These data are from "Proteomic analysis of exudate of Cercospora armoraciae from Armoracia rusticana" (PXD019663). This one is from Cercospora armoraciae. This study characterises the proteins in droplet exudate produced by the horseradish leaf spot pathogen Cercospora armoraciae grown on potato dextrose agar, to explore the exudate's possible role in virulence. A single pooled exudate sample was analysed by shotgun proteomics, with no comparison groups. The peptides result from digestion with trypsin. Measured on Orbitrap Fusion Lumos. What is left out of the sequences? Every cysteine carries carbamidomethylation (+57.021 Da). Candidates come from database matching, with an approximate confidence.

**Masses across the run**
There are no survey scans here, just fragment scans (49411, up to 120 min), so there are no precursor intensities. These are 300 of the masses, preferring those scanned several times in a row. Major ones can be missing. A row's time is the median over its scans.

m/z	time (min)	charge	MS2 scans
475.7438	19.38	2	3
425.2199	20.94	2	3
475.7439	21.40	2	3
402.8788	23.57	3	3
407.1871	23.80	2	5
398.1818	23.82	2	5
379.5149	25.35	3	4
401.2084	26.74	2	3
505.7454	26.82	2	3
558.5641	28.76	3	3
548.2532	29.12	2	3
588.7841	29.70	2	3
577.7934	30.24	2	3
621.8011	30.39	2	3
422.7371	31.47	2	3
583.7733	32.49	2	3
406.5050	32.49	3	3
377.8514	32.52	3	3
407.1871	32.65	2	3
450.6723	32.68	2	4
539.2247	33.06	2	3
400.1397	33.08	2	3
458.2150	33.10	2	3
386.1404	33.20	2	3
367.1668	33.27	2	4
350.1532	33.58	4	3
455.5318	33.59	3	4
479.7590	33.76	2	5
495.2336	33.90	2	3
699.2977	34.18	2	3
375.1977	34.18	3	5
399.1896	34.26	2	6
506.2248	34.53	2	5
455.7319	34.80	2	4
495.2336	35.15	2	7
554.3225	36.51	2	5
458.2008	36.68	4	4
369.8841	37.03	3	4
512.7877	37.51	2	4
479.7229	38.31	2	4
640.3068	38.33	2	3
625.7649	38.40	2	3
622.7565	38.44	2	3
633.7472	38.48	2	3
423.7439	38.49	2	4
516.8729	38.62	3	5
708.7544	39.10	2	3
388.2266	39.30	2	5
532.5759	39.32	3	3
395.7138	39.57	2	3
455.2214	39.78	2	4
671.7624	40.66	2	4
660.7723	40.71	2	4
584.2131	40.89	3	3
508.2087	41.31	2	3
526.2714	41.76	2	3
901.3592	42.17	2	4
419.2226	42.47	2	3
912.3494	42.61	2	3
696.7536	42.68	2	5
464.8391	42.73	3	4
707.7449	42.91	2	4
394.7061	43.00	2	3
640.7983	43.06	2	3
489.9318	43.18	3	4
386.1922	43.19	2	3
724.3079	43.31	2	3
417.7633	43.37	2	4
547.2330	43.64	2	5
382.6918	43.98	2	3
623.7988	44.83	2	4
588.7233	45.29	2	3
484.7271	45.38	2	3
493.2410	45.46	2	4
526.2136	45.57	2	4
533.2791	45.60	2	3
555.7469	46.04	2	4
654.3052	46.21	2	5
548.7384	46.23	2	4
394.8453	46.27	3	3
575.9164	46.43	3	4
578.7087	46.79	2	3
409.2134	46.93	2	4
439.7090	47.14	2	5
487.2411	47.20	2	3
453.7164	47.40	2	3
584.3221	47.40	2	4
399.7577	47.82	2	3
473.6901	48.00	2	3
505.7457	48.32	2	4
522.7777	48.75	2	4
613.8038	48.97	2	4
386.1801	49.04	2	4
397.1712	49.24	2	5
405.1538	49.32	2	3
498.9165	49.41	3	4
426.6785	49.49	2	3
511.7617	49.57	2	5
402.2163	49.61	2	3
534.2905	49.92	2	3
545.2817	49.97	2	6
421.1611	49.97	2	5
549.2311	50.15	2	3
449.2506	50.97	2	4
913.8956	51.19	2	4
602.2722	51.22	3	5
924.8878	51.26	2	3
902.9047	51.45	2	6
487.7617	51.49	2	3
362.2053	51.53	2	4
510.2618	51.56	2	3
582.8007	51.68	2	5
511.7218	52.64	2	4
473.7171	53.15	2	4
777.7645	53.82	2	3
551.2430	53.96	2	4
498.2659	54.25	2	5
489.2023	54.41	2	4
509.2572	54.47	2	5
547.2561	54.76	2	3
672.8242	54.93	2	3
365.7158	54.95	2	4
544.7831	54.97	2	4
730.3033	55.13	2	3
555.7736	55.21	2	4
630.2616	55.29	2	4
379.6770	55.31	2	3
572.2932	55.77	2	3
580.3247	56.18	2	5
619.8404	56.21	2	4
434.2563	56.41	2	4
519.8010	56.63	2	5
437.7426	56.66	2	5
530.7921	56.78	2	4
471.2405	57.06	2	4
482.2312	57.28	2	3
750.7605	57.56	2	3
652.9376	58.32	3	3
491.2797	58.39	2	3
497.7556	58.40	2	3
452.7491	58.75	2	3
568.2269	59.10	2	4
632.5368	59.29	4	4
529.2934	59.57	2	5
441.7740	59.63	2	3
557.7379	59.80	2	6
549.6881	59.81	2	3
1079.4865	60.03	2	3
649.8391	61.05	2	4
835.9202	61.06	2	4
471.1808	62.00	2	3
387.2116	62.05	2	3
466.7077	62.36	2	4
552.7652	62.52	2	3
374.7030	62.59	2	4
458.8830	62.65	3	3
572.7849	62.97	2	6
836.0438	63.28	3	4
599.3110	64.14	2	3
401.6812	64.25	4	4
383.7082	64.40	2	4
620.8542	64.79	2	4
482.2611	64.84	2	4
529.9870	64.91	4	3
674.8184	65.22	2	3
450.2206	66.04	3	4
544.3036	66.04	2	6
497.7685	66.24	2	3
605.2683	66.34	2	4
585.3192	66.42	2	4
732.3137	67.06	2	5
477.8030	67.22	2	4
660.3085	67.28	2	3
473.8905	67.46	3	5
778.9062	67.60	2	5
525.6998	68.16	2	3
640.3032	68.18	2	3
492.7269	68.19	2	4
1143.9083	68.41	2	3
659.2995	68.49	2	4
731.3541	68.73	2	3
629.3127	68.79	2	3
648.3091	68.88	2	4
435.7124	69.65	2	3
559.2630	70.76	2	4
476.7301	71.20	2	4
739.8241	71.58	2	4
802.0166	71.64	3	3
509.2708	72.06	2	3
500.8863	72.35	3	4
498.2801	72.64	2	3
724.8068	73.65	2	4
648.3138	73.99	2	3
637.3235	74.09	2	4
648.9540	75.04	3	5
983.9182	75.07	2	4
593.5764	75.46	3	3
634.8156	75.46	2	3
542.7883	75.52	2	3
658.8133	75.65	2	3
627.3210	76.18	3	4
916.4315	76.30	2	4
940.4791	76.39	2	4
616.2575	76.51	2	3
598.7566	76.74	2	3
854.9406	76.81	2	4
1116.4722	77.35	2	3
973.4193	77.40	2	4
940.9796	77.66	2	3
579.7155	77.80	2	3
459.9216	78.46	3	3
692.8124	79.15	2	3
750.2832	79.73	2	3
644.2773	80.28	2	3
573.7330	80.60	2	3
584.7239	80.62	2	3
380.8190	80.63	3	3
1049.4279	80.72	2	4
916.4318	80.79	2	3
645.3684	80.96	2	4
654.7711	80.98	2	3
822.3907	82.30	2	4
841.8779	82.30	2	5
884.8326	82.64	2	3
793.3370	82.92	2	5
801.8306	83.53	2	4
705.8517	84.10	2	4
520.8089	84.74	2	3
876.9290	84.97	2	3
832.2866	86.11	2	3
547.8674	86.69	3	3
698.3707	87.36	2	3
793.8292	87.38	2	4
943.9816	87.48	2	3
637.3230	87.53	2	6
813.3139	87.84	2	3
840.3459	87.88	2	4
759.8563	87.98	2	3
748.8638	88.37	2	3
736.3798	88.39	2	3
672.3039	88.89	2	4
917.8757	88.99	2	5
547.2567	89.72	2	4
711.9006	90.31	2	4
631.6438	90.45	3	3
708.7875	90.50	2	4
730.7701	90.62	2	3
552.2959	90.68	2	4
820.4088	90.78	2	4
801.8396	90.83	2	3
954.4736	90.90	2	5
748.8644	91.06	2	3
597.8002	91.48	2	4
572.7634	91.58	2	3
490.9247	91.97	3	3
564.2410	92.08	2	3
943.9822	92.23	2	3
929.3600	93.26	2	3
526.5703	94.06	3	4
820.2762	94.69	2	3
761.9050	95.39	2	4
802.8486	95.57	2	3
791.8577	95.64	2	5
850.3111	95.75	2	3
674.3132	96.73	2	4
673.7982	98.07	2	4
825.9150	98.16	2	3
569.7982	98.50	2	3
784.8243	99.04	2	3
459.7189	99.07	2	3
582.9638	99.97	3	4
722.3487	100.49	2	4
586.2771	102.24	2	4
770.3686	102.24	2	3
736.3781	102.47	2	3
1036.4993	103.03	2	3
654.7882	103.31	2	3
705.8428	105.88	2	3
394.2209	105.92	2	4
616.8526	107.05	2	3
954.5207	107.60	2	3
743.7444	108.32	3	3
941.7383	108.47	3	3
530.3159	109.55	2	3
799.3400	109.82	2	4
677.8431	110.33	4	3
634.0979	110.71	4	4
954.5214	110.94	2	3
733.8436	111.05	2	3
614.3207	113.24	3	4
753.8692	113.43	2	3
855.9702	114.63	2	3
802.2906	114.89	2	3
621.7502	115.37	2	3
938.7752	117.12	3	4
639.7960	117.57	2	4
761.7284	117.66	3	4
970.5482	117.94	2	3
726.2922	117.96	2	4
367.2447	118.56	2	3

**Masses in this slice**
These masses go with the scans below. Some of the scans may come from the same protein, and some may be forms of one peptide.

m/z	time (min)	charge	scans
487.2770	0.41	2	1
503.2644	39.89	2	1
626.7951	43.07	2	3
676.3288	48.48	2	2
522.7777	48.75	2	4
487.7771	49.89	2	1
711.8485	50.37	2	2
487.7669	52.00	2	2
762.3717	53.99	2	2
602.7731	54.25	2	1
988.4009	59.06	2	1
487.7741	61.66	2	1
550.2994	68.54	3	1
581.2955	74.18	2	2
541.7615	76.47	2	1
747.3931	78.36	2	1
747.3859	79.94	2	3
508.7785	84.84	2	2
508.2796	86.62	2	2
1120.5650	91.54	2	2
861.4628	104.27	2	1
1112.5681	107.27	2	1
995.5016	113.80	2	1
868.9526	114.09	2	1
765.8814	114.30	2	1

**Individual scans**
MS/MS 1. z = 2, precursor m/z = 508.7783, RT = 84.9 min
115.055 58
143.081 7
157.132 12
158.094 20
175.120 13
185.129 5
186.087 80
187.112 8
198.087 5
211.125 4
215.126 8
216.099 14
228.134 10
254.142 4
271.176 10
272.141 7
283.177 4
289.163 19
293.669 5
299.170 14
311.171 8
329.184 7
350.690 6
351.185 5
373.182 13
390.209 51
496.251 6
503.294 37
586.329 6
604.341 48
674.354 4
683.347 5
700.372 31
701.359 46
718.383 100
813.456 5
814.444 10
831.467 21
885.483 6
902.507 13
Top hit: (carb)-AALNTLTGGR
Confidence: 90%
Peak annotations: 718.383: y7; 186.087: b2; 390.209: y4; 604.341: y6; 701.359: y7-NH3; 503.294: y5; 700.372: y7-H2O; 831.467: y8; 158.094: a2; 289.163: y3; 299.170: b3; 216.099: internal NT; 373.182: y4-NH3; 902.507: y9; 175.120: y1; 157.132: internal AL-CO; 228.134: internal LN; 814.444: y8-NH3; 271.176: a3; 311.171: internal LNT-H2O; 329.184: internal LNT; 586.329: y6-H2O; 350.690: y7-H2O++; 496.251: b5-H2O; 885.483: y9-NH3; 185.129: internal AL; 351.185: y7-NH3++; 293.669: y6-H2O++; 813.456: y8-H2O; 198.087: internal NT-H2O

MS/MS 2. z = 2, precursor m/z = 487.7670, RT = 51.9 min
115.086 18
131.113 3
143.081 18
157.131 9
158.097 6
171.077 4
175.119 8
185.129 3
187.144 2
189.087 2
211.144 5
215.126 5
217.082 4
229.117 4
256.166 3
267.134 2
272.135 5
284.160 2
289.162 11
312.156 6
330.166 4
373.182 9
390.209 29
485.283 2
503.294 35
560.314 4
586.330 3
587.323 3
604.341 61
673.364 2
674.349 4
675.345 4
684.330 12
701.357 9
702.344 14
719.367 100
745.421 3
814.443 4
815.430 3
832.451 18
Against scan 1, this peptide measures about 42.02 Da lighter. Shared peaks include that scan's y1, y3, y4, y5 and y6.
Top hit: AALN(deam)TLTGGR
Confidence: 99%
Peak annotations: 719.367: y7; 604.341: y6; 503.294: y5; 390.209: y4; 115.086: a2; 143.081: b2; 832.451: y8; 702.344: y7-NH3; 289.162: y3; 373.182: y4-NH3; 701.357: y7-H2O; 175.119: y1; 312.156: internal LN(deam)T-H2O; 272.135: y3-NH3; 217.082: internal N(deam)T; 229.117: internal LN(deam); 330.166: internal LN(deam)T; 814.443: y8-H2O; 586.330: y6-H2O; 185.129: internal AL; 256.166: b3; 815.430: y8-NH3; 189.087: internal N(deam)T-CO; 485.283: y5-H2O

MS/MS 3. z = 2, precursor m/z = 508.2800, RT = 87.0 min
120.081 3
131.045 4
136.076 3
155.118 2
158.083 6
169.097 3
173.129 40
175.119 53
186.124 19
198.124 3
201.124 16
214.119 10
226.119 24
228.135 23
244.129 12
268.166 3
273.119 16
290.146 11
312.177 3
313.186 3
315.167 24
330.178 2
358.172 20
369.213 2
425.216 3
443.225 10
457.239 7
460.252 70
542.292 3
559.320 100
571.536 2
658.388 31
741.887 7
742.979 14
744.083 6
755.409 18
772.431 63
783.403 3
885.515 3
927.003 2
Top hit: (carb)-SINVVGIDR
Confidence: 90%
Peak annotations: 559.320: y5; 460.252: y4; 772.431: y7; 175.119: y1; 658.388: y6; 226.119: b2-H2O; 228.135: internal IN; 358.172: b3; 186.124: internal NV-CO; 755.409: y7-NH3; 273.119: y2-NH3; 244.129: b2; 290.146: y2; 214.119: internal NV; 443.225: y4-NH3; 457.239: b4; 131.045: b1; 313.186: internal NVV; 542.292: y5-NH3; 885.515: y8; 330.178: a3

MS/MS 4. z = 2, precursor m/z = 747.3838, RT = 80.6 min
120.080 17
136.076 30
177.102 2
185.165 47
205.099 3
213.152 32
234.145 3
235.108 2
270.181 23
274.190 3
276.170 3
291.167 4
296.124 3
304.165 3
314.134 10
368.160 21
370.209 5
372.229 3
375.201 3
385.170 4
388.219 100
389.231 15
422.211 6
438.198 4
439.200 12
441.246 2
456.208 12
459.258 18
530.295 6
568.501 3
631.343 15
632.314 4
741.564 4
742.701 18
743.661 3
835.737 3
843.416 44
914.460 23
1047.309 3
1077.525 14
Top hit: IVGFYAPN(deam)TAAPGSK
Confidence: 98%
Peak annotations: 388.219: y4; 185.165: a2; 843.416: y9; 136.076: imm(Y); 270.181: b3; 914.460: y10; 368.160: internal GFY; 459.258: y5; 120.080: imm(F); 631.343: y7; 1077.525: y11; 456.208: internal PN(deam)TAA; 439.200: internal GFYA; 314.134: internal PN(deam)T; 530.295: y6; 422.211: y9++; 370.209: y4-H2O; 385.170: internal APN(deam)T; 291.167: y3; 205.099: internal GF; 304.165: internal VGF; 296.124: internal PN(deam)T-H2O; 234.145: y2; 235.108: internal YA; 177.102: internal GF-CO; 441.246: y5-H2O

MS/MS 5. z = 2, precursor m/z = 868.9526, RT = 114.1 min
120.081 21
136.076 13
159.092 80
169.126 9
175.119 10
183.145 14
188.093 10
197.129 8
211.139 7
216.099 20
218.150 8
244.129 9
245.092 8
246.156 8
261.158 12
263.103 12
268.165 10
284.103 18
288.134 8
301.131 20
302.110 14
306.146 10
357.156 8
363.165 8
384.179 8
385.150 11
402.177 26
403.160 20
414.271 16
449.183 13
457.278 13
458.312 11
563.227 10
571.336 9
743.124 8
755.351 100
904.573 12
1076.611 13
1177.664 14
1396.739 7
Top hit: QVTCATGN(deam)GLYILVAR
Confidence: 85%
Peak annotations: 1177.664: y11; 1076.611: y10; 136.076: imm(Y); 904.573: y8; 458.312: y4; 175.119: y1; 246.156: y2

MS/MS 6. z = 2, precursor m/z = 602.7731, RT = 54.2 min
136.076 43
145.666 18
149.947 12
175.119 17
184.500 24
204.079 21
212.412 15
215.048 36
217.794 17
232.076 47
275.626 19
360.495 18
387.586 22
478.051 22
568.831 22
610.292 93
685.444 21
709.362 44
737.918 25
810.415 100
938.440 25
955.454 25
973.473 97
Top hit: ACYTVSYQGR
Confidence: 99%
Peak annotations: 810.415: y7; 973.473: y8; 610.292: y5; 232.076: b2; 709.362: y6; 136.076: imm(Y); 955.454: y8-H2O; 204.079: a2; 175.119: y1

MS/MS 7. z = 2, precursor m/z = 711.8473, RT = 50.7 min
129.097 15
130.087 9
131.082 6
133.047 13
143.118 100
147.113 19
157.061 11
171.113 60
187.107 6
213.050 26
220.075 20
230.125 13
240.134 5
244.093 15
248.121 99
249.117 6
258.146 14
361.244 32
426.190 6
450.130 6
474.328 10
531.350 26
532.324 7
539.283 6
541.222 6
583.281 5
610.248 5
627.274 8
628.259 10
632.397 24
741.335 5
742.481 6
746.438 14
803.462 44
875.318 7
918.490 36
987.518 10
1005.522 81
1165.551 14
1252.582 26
Top hit: AVSCSDGNTGLITK
Confidence: 99%
Peak annotations: 143.118: a2; 1005.522: y10; 171.113: b2; 803.462: y8; 918.490: y9; 361.244: y3; 531.350: y5; 1252.582: y12; 632.397: y6; 147.113: y1; 746.438: y7; 258.146: b3; 1165.551: y11; 474.328: y4; 987.518: y10-H2O; 130.087: y1-NH3; 875.318: b9-NH3; 187.107: internal VS; 450.130: internal SCSD; 240.134: b3-H2O; 583.281: y11++

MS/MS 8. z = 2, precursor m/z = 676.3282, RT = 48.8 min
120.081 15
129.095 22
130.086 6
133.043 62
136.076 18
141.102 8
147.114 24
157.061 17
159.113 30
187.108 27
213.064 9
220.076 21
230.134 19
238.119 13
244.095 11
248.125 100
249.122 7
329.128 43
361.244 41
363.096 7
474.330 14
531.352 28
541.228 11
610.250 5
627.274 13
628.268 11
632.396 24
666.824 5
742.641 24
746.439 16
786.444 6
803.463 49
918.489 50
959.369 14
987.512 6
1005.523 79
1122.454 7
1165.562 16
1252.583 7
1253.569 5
Relative to scan 7, this peptide measures about 71.04 Da lighter. Recurring here: scan 7's y5, y6, y7, y8, y9, y10, y11 and y12. Shifted by that mass: that scan's b3 to 187.108 (b2 here).
Top hit: VSCSDGNTGLITK
Confidence: 99%
Peak annotations: 1005.523: y10; 133.043: imm(C(cam)); 918.489: y9; 803.463: y8; 329.128: b3-H2O; 361.244: y3; 159.113: a2; 531.352: y5; 187.108: b2; 147.114: y1; 632.396: y6; 1165.562: y11; 746.439: y7; 474.330: y4; 1252.583: y12; 363.096: internal CSD; 130.086: y1-NH3; 786.444: y8-NH3; 987.512: y10-H2O

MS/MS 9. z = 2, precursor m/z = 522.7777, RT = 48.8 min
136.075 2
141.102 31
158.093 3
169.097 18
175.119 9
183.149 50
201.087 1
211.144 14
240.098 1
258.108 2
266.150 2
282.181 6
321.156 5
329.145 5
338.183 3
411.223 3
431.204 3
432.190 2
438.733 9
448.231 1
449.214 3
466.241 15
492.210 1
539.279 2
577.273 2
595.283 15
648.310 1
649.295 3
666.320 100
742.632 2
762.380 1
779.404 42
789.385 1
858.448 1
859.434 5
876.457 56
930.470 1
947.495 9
Top hit: PAPIAEQYR
Confidence: 99%
Peak annotations: 666.320: y5; 876.457: y7; 183.149: internal PI-CO; 779.404: y6; 141.102: a2; 169.097: b2; 466.241: y3; 595.283: y4; 211.144: internal PI; 438.733: y7++; 947.495: y8; 175.119: y1; 282.181: internal API; 321.156: y2-NH3; 859.434: y7-NH3; 329.145: internal AEQ; 158.093: y1-NH3; 338.183: y2; 649.295: y5-NH3; 449.214: y3-NH3; 411.223: internal PIAE; 266.150: b3; 539.279: internal PIAEQ; 258.108: internal EQ; 136.075: imm(Y); 577.273: y4-H2O; 648.310: y5-H2O; 448.231: y3-H2O; 201.087: internal AE; 492.210: internal AEQY; 858.448: y7-H2O; 930.470: y8-NH3; 762.380: y6-NH3; 240.098: internal EQ-H2O

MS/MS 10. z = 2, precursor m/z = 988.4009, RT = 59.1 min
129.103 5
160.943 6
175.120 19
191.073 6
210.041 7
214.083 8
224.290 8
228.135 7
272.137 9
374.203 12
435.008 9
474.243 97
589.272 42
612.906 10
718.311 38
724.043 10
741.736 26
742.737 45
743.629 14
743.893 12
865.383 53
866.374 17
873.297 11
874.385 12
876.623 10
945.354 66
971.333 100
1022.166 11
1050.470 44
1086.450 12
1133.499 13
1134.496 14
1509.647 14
Top hit: SSGGLDCTM(ox)GQFEDGQNR picked at isotope +1
Confidence: 90%
Peak annotations: 474.243: y4; 865.383: y7; 1050.470: y9; 589.272: y5; 718.311: y6; 175.120: y1; 1134.496: y10-CH4SO M+1; 1133.499: y10-CH4SO; 272.137: y2-NH3; 214.083: b3-H2O; 228.135: internal GGL

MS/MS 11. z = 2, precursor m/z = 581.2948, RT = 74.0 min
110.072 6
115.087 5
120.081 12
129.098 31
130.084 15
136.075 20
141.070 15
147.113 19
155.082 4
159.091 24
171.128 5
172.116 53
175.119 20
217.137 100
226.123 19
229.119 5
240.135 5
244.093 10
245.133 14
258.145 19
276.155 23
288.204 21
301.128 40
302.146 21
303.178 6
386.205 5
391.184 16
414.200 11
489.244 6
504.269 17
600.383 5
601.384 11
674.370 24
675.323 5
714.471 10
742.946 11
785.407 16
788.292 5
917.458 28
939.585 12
Top hit: MIDQGLLDEK
Confidence: 99%
Peak annotations: 217.137: a2; 917.458: y8; 674.370: y6; 276.155: y2; 147.113: y1; 258.145: y2-H2O; 504.269: y4; 391.184: y3; 785.407: y7-NH3; 130.084: y1-NH3; 245.133: b2; 414.200: internal IDQG; 244.093: internal DQ; 229.119: internal ID

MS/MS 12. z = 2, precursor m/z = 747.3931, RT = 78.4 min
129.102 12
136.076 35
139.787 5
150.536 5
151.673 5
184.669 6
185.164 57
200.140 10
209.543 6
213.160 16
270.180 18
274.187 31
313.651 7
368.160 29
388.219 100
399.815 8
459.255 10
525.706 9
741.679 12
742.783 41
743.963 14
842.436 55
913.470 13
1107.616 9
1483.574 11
Top hit: IVGFYAPNTAAPGSK picked at isotope +1
Confidence: 90%
Peak annotations: 388.219: y4; 185.164: a2; 842.436: y9; 136.076: imm(Y); 368.160: internal GFY; 270.180: b3; 213.160: b2; 913.470: y10; 129.102: y1-H2O; 459.255: y5

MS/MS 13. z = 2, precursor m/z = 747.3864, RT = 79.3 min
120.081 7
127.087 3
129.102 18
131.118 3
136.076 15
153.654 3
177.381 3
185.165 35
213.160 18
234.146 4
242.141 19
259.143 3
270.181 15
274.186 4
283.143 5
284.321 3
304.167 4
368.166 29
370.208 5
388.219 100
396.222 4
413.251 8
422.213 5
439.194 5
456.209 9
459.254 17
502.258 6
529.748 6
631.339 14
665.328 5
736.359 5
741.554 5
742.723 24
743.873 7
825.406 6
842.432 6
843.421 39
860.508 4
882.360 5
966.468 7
Same precursor as scan 4. Recurring here: scan 4's b3, y2, y4, y5, y7, y9 and y9++.
Top hit: IVGFYAPN(deam)TAAPGSK
Confidence: 90%
Peak annotations: 388.219: y4; 843.421: y9; 185.165: a2; 129.102: y1-H2O; 213.160: b2; 459.254: y5; 270.181: b3; 136.076: imm(Y); 631.339: y7; 456.209: internal PN(deam)TAA; 120.081: imm(F); 825.406: y9-H2O; 439.194: internal GFYA; 422.213: y9++; 370.208: y4-H2O; 234.146: y2; 304.167: internal VGF

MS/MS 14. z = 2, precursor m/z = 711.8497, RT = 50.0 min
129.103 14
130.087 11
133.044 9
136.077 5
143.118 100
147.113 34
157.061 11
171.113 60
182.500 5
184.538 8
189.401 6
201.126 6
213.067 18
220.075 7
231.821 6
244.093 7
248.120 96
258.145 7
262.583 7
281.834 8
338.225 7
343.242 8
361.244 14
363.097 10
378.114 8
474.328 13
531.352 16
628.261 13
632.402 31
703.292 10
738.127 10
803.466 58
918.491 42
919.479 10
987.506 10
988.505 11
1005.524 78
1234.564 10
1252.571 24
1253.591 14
The same precursor as scan 7. Shared peaks include that scan's y3, y4, y5, y6, y8, y9, y10 and y12.
Top hit: AVSCSDGNTGLITK
Confidence: 99%
Peak annotations: 143.118: a2; 1005.524: y10; 171.113: b2; 803.466: y8; 918.491: y9; 147.113: y1; 632.402: y6; 1252.571: y12; 531.352: y5; 361.244: y3; 129.103: y1-H2O; 474.328: y4; 130.087: y1-NH3; 988.505: y10-NH3; 987.506: y10-H2O; 1234.564: y12-H2O; 363.097: internal CSD; 133.044: imm(C(cam)); 258.145: b3

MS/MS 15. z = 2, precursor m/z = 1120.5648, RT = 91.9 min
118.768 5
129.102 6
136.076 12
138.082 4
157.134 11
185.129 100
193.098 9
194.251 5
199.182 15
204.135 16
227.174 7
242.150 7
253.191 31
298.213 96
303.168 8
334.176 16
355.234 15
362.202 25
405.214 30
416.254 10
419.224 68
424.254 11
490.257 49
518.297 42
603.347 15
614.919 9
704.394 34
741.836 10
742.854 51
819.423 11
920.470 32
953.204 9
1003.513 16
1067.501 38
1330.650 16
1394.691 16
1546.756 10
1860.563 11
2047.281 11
Top hit: IALIGYSQGGNVM(ox)TDTLAGGTGK
Confidence: 99%
Peak annotations: 185.129: b2; 298.213: b3; 419.224: y5; 490.257: y6; 1067.501: y11; 704.394: y8; 920.470: y10; 362.202: y4; 1003.513: y11-CH4SO; 334.176: internal IGY; 204.135: y2; 603.347: y7; 199.182: internal LI-CO; 355.234: internal ALIG; 136.076: imm(Y); 157.134: a2; 819.423: y9; 227.174: internal LI; 242.150: internal LAG; 129.102: y1-H2O

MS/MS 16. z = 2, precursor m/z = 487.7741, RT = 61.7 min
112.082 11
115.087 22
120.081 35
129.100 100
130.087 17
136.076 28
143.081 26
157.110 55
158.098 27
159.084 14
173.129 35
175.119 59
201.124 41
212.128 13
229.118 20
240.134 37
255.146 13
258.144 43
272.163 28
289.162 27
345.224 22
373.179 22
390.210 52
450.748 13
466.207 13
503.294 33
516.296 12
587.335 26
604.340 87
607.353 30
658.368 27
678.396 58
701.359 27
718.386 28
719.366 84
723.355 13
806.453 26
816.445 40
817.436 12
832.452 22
Top hit: AALNTLTGGR picked at isotope +1
Confidence: 75%
Close rivals: AALN(deam)TLTGGR (25%)
A deamidated peptide is hard to tell from a heavier isotope of the unmodified one.
Peak annotations (top candidate): 604.340: y6; 175.119: y1; 390.210: y4; 503.294: y5; 718.386: y7; 701.359: y7-NH3; 289.162: y3; 143.081: b2; 373.179: y4-NH3; 115.087: a2

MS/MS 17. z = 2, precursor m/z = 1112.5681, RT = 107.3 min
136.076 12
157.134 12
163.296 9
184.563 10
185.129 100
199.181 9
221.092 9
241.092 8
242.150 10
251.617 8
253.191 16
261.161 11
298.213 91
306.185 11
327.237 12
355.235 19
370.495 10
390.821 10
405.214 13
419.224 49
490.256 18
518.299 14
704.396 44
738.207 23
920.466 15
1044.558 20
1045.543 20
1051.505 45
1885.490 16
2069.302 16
Compared with scan 15, the neutral mass is about 15.99 Da lighter. Shared peaks include that scan's b2, b3, y5, y6, y8 and y10. Moved by the same mass: that scan's y11 to 1051.505.
Top hit: IALIGYSQGGNVMTDTLAGGTGK
Confidence: 90%
Peak annotations: 185.129: b2; 298.213: b3; 419.224: y5; 1051.505: y11; 704.396: y8; 355.235: internal ALIG; 490.256: y6; 920.466: y10; 136.076: imm(Y); 157.134: a2; 242.150: internal LAG; 221.092: internal GY

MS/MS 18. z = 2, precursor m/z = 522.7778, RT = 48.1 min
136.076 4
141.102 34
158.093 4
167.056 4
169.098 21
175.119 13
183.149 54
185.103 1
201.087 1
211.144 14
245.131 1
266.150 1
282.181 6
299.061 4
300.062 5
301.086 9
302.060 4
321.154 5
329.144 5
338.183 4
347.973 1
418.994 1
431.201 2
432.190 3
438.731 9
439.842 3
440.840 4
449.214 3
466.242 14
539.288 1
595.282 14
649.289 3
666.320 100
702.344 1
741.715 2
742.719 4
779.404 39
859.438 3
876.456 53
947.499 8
Same precursor as scan 9. The peaks in common include that scan's y2, y3, y4, y5, y6, y7, y7++ and y8.
Top hit: PAPIAEQYR
Confidence: 99%
Peak annotations: 666.320: y5; 183.149: internal PI-CO; 876.456: y7; 779.404: y6; 141.102: a2; 169.098: b2; 466.242: y3; 211.144: internal PI; 595.282: y4; 175.119: y1; 438.731: y7++; 947.499: y8; 282.181: internal API; 329.144: internal AEQ; 321.154: y2-NH3; 338.183: y2; 158.093: y1-NH3; 136.076: imm(Y); 859.438: y7-NH3; 449.214: y3-NH3; 649.289: y5-NH3; 201.087: internal AE; 266.150: b3; 702.344: internal PIAEQY

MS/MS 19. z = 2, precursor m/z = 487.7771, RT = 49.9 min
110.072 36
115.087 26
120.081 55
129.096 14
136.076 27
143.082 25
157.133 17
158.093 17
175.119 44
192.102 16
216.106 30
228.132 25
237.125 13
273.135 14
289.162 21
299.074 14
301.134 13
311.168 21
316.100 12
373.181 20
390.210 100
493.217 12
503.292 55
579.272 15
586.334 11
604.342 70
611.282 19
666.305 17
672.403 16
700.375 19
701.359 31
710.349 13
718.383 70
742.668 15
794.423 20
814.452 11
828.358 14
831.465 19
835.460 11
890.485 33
Top hit: AALNTLTGGR picked at isotope +1
Confidence: 99%
Peak annotations: 390.210: y4; 718.383: y7; 604.342: y6; 503.292: y5; 175.119: y1; 701.359: y7-NH3; 115.087: a2; 143.082: b2; 289.162: y3; 373.181: y4-NH3; 831.465: y8; 700.375: y7-H2O; 158.093: y1-NH3; 586.334: y6-H2O

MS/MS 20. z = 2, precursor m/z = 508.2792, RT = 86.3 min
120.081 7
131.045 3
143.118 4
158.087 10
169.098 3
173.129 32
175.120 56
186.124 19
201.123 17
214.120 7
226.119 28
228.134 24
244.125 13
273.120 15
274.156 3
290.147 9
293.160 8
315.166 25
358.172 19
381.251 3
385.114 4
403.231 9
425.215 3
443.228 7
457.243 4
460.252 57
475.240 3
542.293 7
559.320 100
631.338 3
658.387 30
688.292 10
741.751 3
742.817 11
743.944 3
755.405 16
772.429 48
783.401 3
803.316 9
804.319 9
The same precursor as scan 3. Recurring here: that scan's b3, b4, y1, y2, y4, y5, y6 and y7.
Top hit: (carb)-SINVVGIDR
Confidence: 90%
Peak annotations: 559.320: y5; 460.252: y4; 175.120: y1; 772.429: y7; 658.387: y6; 226.119: b2-H2O; 228.134: internal IN; 186.124: internal NV-CO; 358.172: b3; 755.405: y7-NH3; 273.120: y2-NH3; 244.125: b2; 403.231: y3; 290.147: y2; 214.120: internal NV; 542.293: y5-NH3; 443.228: y4-NH3; 457.243: b4; 131.045: b1

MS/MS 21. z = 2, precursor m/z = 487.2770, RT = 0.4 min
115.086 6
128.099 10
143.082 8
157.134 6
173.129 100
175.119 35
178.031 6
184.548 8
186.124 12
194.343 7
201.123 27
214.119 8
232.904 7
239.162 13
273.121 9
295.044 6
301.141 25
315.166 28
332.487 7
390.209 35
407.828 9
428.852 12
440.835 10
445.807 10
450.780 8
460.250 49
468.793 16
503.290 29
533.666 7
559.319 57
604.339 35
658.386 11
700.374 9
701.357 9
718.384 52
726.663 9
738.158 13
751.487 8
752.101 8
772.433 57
Top hit: SINVVGIDR picked at isotope +1
Confidence: 99%
Peak annotations: 173.129: a2; 559.319: y5; 772.433: y7; 460.250: y4; 175.119: y1; 315.166: b3; 201.123: b2; 186.124: internal NV-CO; 658.386: y6; 273.121: y2-NH3; 214.119: internal NV

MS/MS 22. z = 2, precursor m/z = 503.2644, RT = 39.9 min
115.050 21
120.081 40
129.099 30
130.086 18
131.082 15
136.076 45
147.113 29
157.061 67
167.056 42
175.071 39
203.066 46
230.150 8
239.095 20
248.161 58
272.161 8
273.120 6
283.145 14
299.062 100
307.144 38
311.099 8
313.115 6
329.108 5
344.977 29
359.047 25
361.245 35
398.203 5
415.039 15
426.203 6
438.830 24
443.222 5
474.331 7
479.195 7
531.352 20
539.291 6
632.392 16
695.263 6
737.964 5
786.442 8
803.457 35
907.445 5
Relative to scan 8, the neutral mass is about 346.13 Da lighter. The peaks in common include that scan's y1, y3, y4, y5, y6 and y8.
Top hit: SDGNTGLITK
Confidence: 99%
Peak annotations: 248.161: y2; 203.066: b2; 175.071: a2; 361.245: y3; 803.457: y8; 147.113: y1; 531.352: y5; 130.086: y1-NH3; 632.392: y6; 786.442: y8-NH3; 230.150: y2-H2O; 272.161: internal TGL; 474.331: y4; 273.120: internal GNT

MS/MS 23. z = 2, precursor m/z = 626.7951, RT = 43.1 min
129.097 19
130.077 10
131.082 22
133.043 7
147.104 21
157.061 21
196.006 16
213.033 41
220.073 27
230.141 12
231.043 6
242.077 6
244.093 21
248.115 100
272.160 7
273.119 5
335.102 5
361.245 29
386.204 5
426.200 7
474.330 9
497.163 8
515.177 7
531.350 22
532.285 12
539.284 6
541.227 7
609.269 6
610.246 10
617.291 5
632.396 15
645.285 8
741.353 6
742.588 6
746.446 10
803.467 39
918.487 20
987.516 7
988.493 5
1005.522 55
Against scan 8, the neutral mass is about 99.07 Da lighter. Shared peaks include scan 8's y3, y4, y5, y6, y7, y8, y9 and y10.
Top hit: SCSDGNTGLITK
Confidence: 99%
Peak annotations: 1005.522: y10; 803.467: y8; 361.245: y3; 220.073: a2; 531.350: y5; 918.487: y9; 632.396: y6; 746.446: y7; 474.330: y4; 133.043: imm(C(cam)); 272.160: internal TGL; 987.516: y10-H2O; 273.119: internal GNT; 386.204: internal NTGL; 988.493: y10-NH3; 335.102: b3

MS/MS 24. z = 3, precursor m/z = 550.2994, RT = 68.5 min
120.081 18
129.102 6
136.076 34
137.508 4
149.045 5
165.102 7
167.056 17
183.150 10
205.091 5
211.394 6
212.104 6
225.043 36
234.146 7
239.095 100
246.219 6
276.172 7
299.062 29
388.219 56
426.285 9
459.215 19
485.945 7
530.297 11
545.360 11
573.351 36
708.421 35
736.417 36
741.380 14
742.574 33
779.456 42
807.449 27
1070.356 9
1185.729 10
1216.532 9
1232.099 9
Relative to scan 4, the neutral mass is about 155.12 Da heavier. The peaks in common include scan 4's y2, y4 and y6.
Top hit: RIVGFYAPNTAAPGSK
Confidence: 90%
Peak annotations: 388.219: y4; 779.456: a7; 736.417: b6; 573.351: b5; 708.421: a6; 136.076: imm(Y); 807.449: b7; 120.081: imm(F); 530.297: y6; 545.360: a5; 426.285: b4; 234.146: y2; 129.102: y1-H2O

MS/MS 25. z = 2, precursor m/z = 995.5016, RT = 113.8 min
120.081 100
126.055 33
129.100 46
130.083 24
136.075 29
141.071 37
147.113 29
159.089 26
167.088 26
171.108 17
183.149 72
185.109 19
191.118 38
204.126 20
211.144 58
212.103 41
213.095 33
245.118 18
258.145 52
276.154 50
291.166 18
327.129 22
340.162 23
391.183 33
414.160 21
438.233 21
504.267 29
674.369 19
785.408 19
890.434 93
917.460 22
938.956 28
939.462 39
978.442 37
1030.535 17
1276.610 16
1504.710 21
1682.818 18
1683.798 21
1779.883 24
Compared with scan 11, this peptide measures about 828.41 Da heavier. Recurring here: that scan's y1, y2, y3, y4, y6 and y8.
Top hit: IPPPFYNMIDQGLLDEK
Confidence: 99%
Peak annotations: 120.081: imm(F); 890.434: y15++; 183.149: a2; 211.144: b2; 258.145: y2-H2O; 276.154: y2; 939.462: y16++ M+1; 391.183: y3; 147.113: y1; 504.267: y4; 136.075: imm(Y); 938.956: y16++; 1779.883: y15; 917.460: y8; 674.369: y6; 785.408: y7-NH3; 1682.818: y14; 1030.535: y9

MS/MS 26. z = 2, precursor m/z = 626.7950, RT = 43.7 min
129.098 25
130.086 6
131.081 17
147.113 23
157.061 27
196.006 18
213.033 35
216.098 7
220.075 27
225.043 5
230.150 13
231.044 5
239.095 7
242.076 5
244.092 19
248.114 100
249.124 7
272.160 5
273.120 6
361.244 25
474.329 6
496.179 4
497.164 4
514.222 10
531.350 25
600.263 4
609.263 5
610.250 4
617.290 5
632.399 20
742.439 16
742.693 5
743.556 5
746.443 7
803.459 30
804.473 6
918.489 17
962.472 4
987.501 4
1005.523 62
The same precursor as scan 23. Shared peaks include that scan's y3, y4, y5, y6, y7, y8, y9 and y10.
Top hit: SCSDGNTGLITK
Confidence: 99%
Peak annotations: 1005.523: y10; 803.459: y8; 220.075: a2; 361.244: y3; 531.350: y5; 147.113: y1; 632.399: y6; 918.489: y9; 230.150: y2-H2O; 746.443: y7; 216.098: internal NT; 130.086: y1-NH3; 474.329: y4; 273.120: internal GNT; 272.160: internal TGL; 987.501: y10-H2O

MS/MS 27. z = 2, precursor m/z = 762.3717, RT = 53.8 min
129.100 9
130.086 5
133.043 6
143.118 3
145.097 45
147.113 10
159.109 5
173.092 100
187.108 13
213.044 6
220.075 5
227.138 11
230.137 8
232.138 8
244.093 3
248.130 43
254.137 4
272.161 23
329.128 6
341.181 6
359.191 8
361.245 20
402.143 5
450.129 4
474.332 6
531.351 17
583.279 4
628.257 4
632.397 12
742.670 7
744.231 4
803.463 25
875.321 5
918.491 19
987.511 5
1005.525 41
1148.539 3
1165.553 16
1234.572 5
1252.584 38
Relative to scan 14, this peptide measures about 101.04 Da heavier. Shared peaks include scan 14's y3, y4, y5, y6, y8, y9, y10 and y12. Shifted by that mass: scan 14's b2 to 272.161 (b3 here), b3 to 359.191 (b4 here).
Top hit: TAVSCSDGNTGLITK
Confidence: 99%
Peak annotations: 173.092: b2; 145.097: a2; 1005.525: y10; 1252.584: y12; 803.463: y8; 272.161: b3; 361.245: y3; 918.491: y9; 531.351: y5; 1165.553: y11; 187.108: internal VS; 632.397: y6; 147.113: y1; 359.191: b4; 341.181: b4-H2O; 474.332: y4; 133.043: imm(C(cam)); 130.086: y1-NH3; 1234.572: y12-H2O; 987.511: y10-H2O; 875.321: b9-NH3; 583.279: y11++; 450.129: internal SCSD

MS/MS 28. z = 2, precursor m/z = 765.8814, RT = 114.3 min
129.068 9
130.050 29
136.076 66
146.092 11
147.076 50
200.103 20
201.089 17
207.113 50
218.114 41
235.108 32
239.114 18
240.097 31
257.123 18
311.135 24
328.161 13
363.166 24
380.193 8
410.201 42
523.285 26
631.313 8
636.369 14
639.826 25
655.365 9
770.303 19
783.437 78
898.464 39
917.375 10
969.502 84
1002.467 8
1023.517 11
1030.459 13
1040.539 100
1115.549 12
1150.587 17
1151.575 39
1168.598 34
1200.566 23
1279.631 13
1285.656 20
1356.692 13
Top hit: YAQQAADFIIGLAQ with a sodium ion in place of a proton (+21.982 Da); the site is not settled
Confidence: 90%
Peak annotations: 1040.539: y10; 969.502: y9; 136.076: imm(Y); 147.076: y1; 207.113: a2; 218.114: y2; 1151.575: y11-NH3; 898.464: y8; 1168.598: y11; 235.108: b2; 130.050: y1-NH3; 363.166: b3; 1200.566: b11; 200.103: y2-H2O; 770.303: b7; 257.123: internal QQ; 1150.587: y11-H2O; 201.089: y2-NH3; 1030.459: b9; 328.161: internal AQQ; 1279.631: y12-NH3; 1023.517: y10-NH3; 917.375: b8; 1002.467: a9

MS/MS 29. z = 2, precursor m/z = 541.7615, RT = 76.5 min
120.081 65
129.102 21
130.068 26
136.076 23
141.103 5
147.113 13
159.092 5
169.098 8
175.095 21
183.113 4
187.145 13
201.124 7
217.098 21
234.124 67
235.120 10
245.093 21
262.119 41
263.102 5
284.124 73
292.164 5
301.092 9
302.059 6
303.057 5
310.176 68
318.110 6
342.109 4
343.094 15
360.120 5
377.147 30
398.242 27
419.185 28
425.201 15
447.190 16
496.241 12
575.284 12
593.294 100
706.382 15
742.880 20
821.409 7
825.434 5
Top hit: NFDIPADYK
Confidence: 99%
Peak annotations: 593.294: y5; 284.124: internal PAD; 310.176: y2; 234.124: a2; 120.081: imm(F); 262.119: b2; 377.147: b3; 136.076: imm(Y); 129.102: y1-H2O; 245.093: b2-NH3; 447.190: internal PADY; 425.201: y3; 706.382: y6; 147.113: y1; 496.241: y4; 575.284: y5-H2O; 169.098: internal PA; 821.409: y7; 360.120: b3-NH3; 292.164: y2-H2O; 141.103: internal PA-CO; 263.102: internal FD

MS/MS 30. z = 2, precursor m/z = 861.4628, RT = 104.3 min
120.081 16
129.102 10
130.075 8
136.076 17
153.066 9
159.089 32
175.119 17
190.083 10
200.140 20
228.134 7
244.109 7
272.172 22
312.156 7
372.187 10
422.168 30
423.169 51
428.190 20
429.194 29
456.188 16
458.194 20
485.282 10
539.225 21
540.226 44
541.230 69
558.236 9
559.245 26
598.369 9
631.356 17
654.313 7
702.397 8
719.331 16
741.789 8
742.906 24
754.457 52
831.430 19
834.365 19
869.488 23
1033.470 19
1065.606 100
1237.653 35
Top hit: TGVNLGDPVDGVLNVPR
Confidence: 99%
Peak annotations: 1065.606: y10; 754.457: y7; 1237.653: b13; 869.488: y8; 272.172: y2; 175.119: y1; 372.187: b4; 485.282: y4; 598.369: y5; 312.156: internal DPV

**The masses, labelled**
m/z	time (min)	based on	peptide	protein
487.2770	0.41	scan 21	SINVVGIDR picked at isotope +1	Cerato-platanin (A0A9P3CGZ9)
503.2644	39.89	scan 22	SDGNTGLITK	Cerato-platanin (A0A9P3CGZ9)
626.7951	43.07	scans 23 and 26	SCSDGNTGLITK	Cerato-platanin (A0A9P3CGZ9)
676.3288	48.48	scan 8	VSCSDGNTGLITK	Cerato-platanin (A0A9P3CGZ9)
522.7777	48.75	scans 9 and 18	PAPIAEQYR	Carbohydrate esterase family 5 protein (A0A9P3CRX4)
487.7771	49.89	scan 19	AALNTLTGGR picked at isotope +1	Cerato-platanin (A0A9P3CGZ9)
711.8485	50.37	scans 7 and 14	AVSCSDGNTGLITK	Cerato-platanin (A0A9P3CGZ9)
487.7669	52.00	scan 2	AALN(deam)TLTGGR	Cerato-platanin (A0A9P3CGZ9)
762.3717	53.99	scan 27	TAVSCSDGNTGLITK	Cerato-platanin (A0A9P3CGZ9)
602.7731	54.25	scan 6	ACYTVSYQGR	Cerato-platanin (A0A9P3CGZ9)
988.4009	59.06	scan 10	SSGGLDCTM(ox)GQFEDGQNR picked at isotope +1	Ubiquitin 3 binding protein But2 C-terminal domain-containing protein (A0A9P3CCF4)
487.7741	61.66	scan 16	AALNTLTGGR picked at isotope +1 (uncertain)	Cerato-platanin (A0A9P3CGZ9)
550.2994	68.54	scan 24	RIVGFYAPNTAAPGSK	Uncharacterized protein (A0A9P3CCC4)
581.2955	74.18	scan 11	MIDQGLLDEK	PEP2
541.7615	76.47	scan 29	NFDIPADYK	Ubiquitin 3 binding protein But2 C-terminal domain-containing protein (A0A9P3CCF4)
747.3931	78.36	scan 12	IVGFYAPNTAAPGSK picked at isotope +1	Uncharacterized protein (A0A9P3CCC4)
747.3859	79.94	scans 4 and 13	IVGFYAPN(deam)TAAPGSK	Uncharacterized protein (A0A9P3CCC4)
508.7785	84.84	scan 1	(carb)-AALNTLTGGR	Cerato-platanin (A0A9P3CGZ9)
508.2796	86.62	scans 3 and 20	(carb)-SINVVGIDR	Cerato-platanin (A0A9P3CGZ9)
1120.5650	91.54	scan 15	IALIGYSQGGNVM(ox)TDTLAGGTGK	Carbohydrate esterase family 5 protein (A0A9P3CRX4)
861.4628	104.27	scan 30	TGVNLGDPVDGVLNVPR	Heme haloperoxidase family profile domain-containing protein (A0A9P3CRK4)
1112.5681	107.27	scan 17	IALIGYSQGGNVMTDTLAGGTGK	Carbohydrate esterase family 5 protein (A0A9P3CRX4)
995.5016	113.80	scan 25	IPPPFYNMIDQGLLDEK	PEP2
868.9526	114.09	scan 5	QVTCATGN(deam)GLYILVAR	Carbohydrate esterase family 5 protein (A0A9P3CRX4)
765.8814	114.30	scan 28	YAQQAADFIIGLAQ plus a sodium ion in place of a proton (+21.982 Da), site not determined	Carbohydrate esterase family 5 protein (A0A9P3CRX4)

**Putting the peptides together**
- Scans 1, 2, 3, 6, 7, 8, 14, 16, 19, 20, 21, 22, 23, 26 and 27: 8 peptides of Cerato-platanin (CKM354_000584000, A0A9P3CGZ9, Cercospora kikuchii). These scans cover residues 33-47, 77-95 and 105-114 of its 146 residues.
- Scans 4, 12, 13 and 24: 2 peptides of Uncharacterized protein (CKM354_000493300, A0A9P3CCC4, Cercospora kikuchii). These scans cover residues 19-34 of its 148 residues.
- Scans 5, 9, 15, 17, 18 and 28: 4 peptides of Carbohydrate esterase family 5 protein (CKM354_000957300, A0A9P3CRX4, Cercospora kikuchii). These scans cover residues 25-40, 111-142 and 216-229 of its 229 residues.
- Scans 10 and 29: 2 peptides of Ubiquitin 3 binding protein But2 C-terminal domain-containing protein (CKM354_000356100, A0A9P3CCF4, Cercospora kikuchii). These scans cover residues 33-50 and 797-805 of its 910 residues.
- Scans 11 and 25: 2 peptides of Vacuolar protease A (PEP2, A0A2G5HU78, Cercospora beticola). These scans cover residues 203-219 of its 396 residues.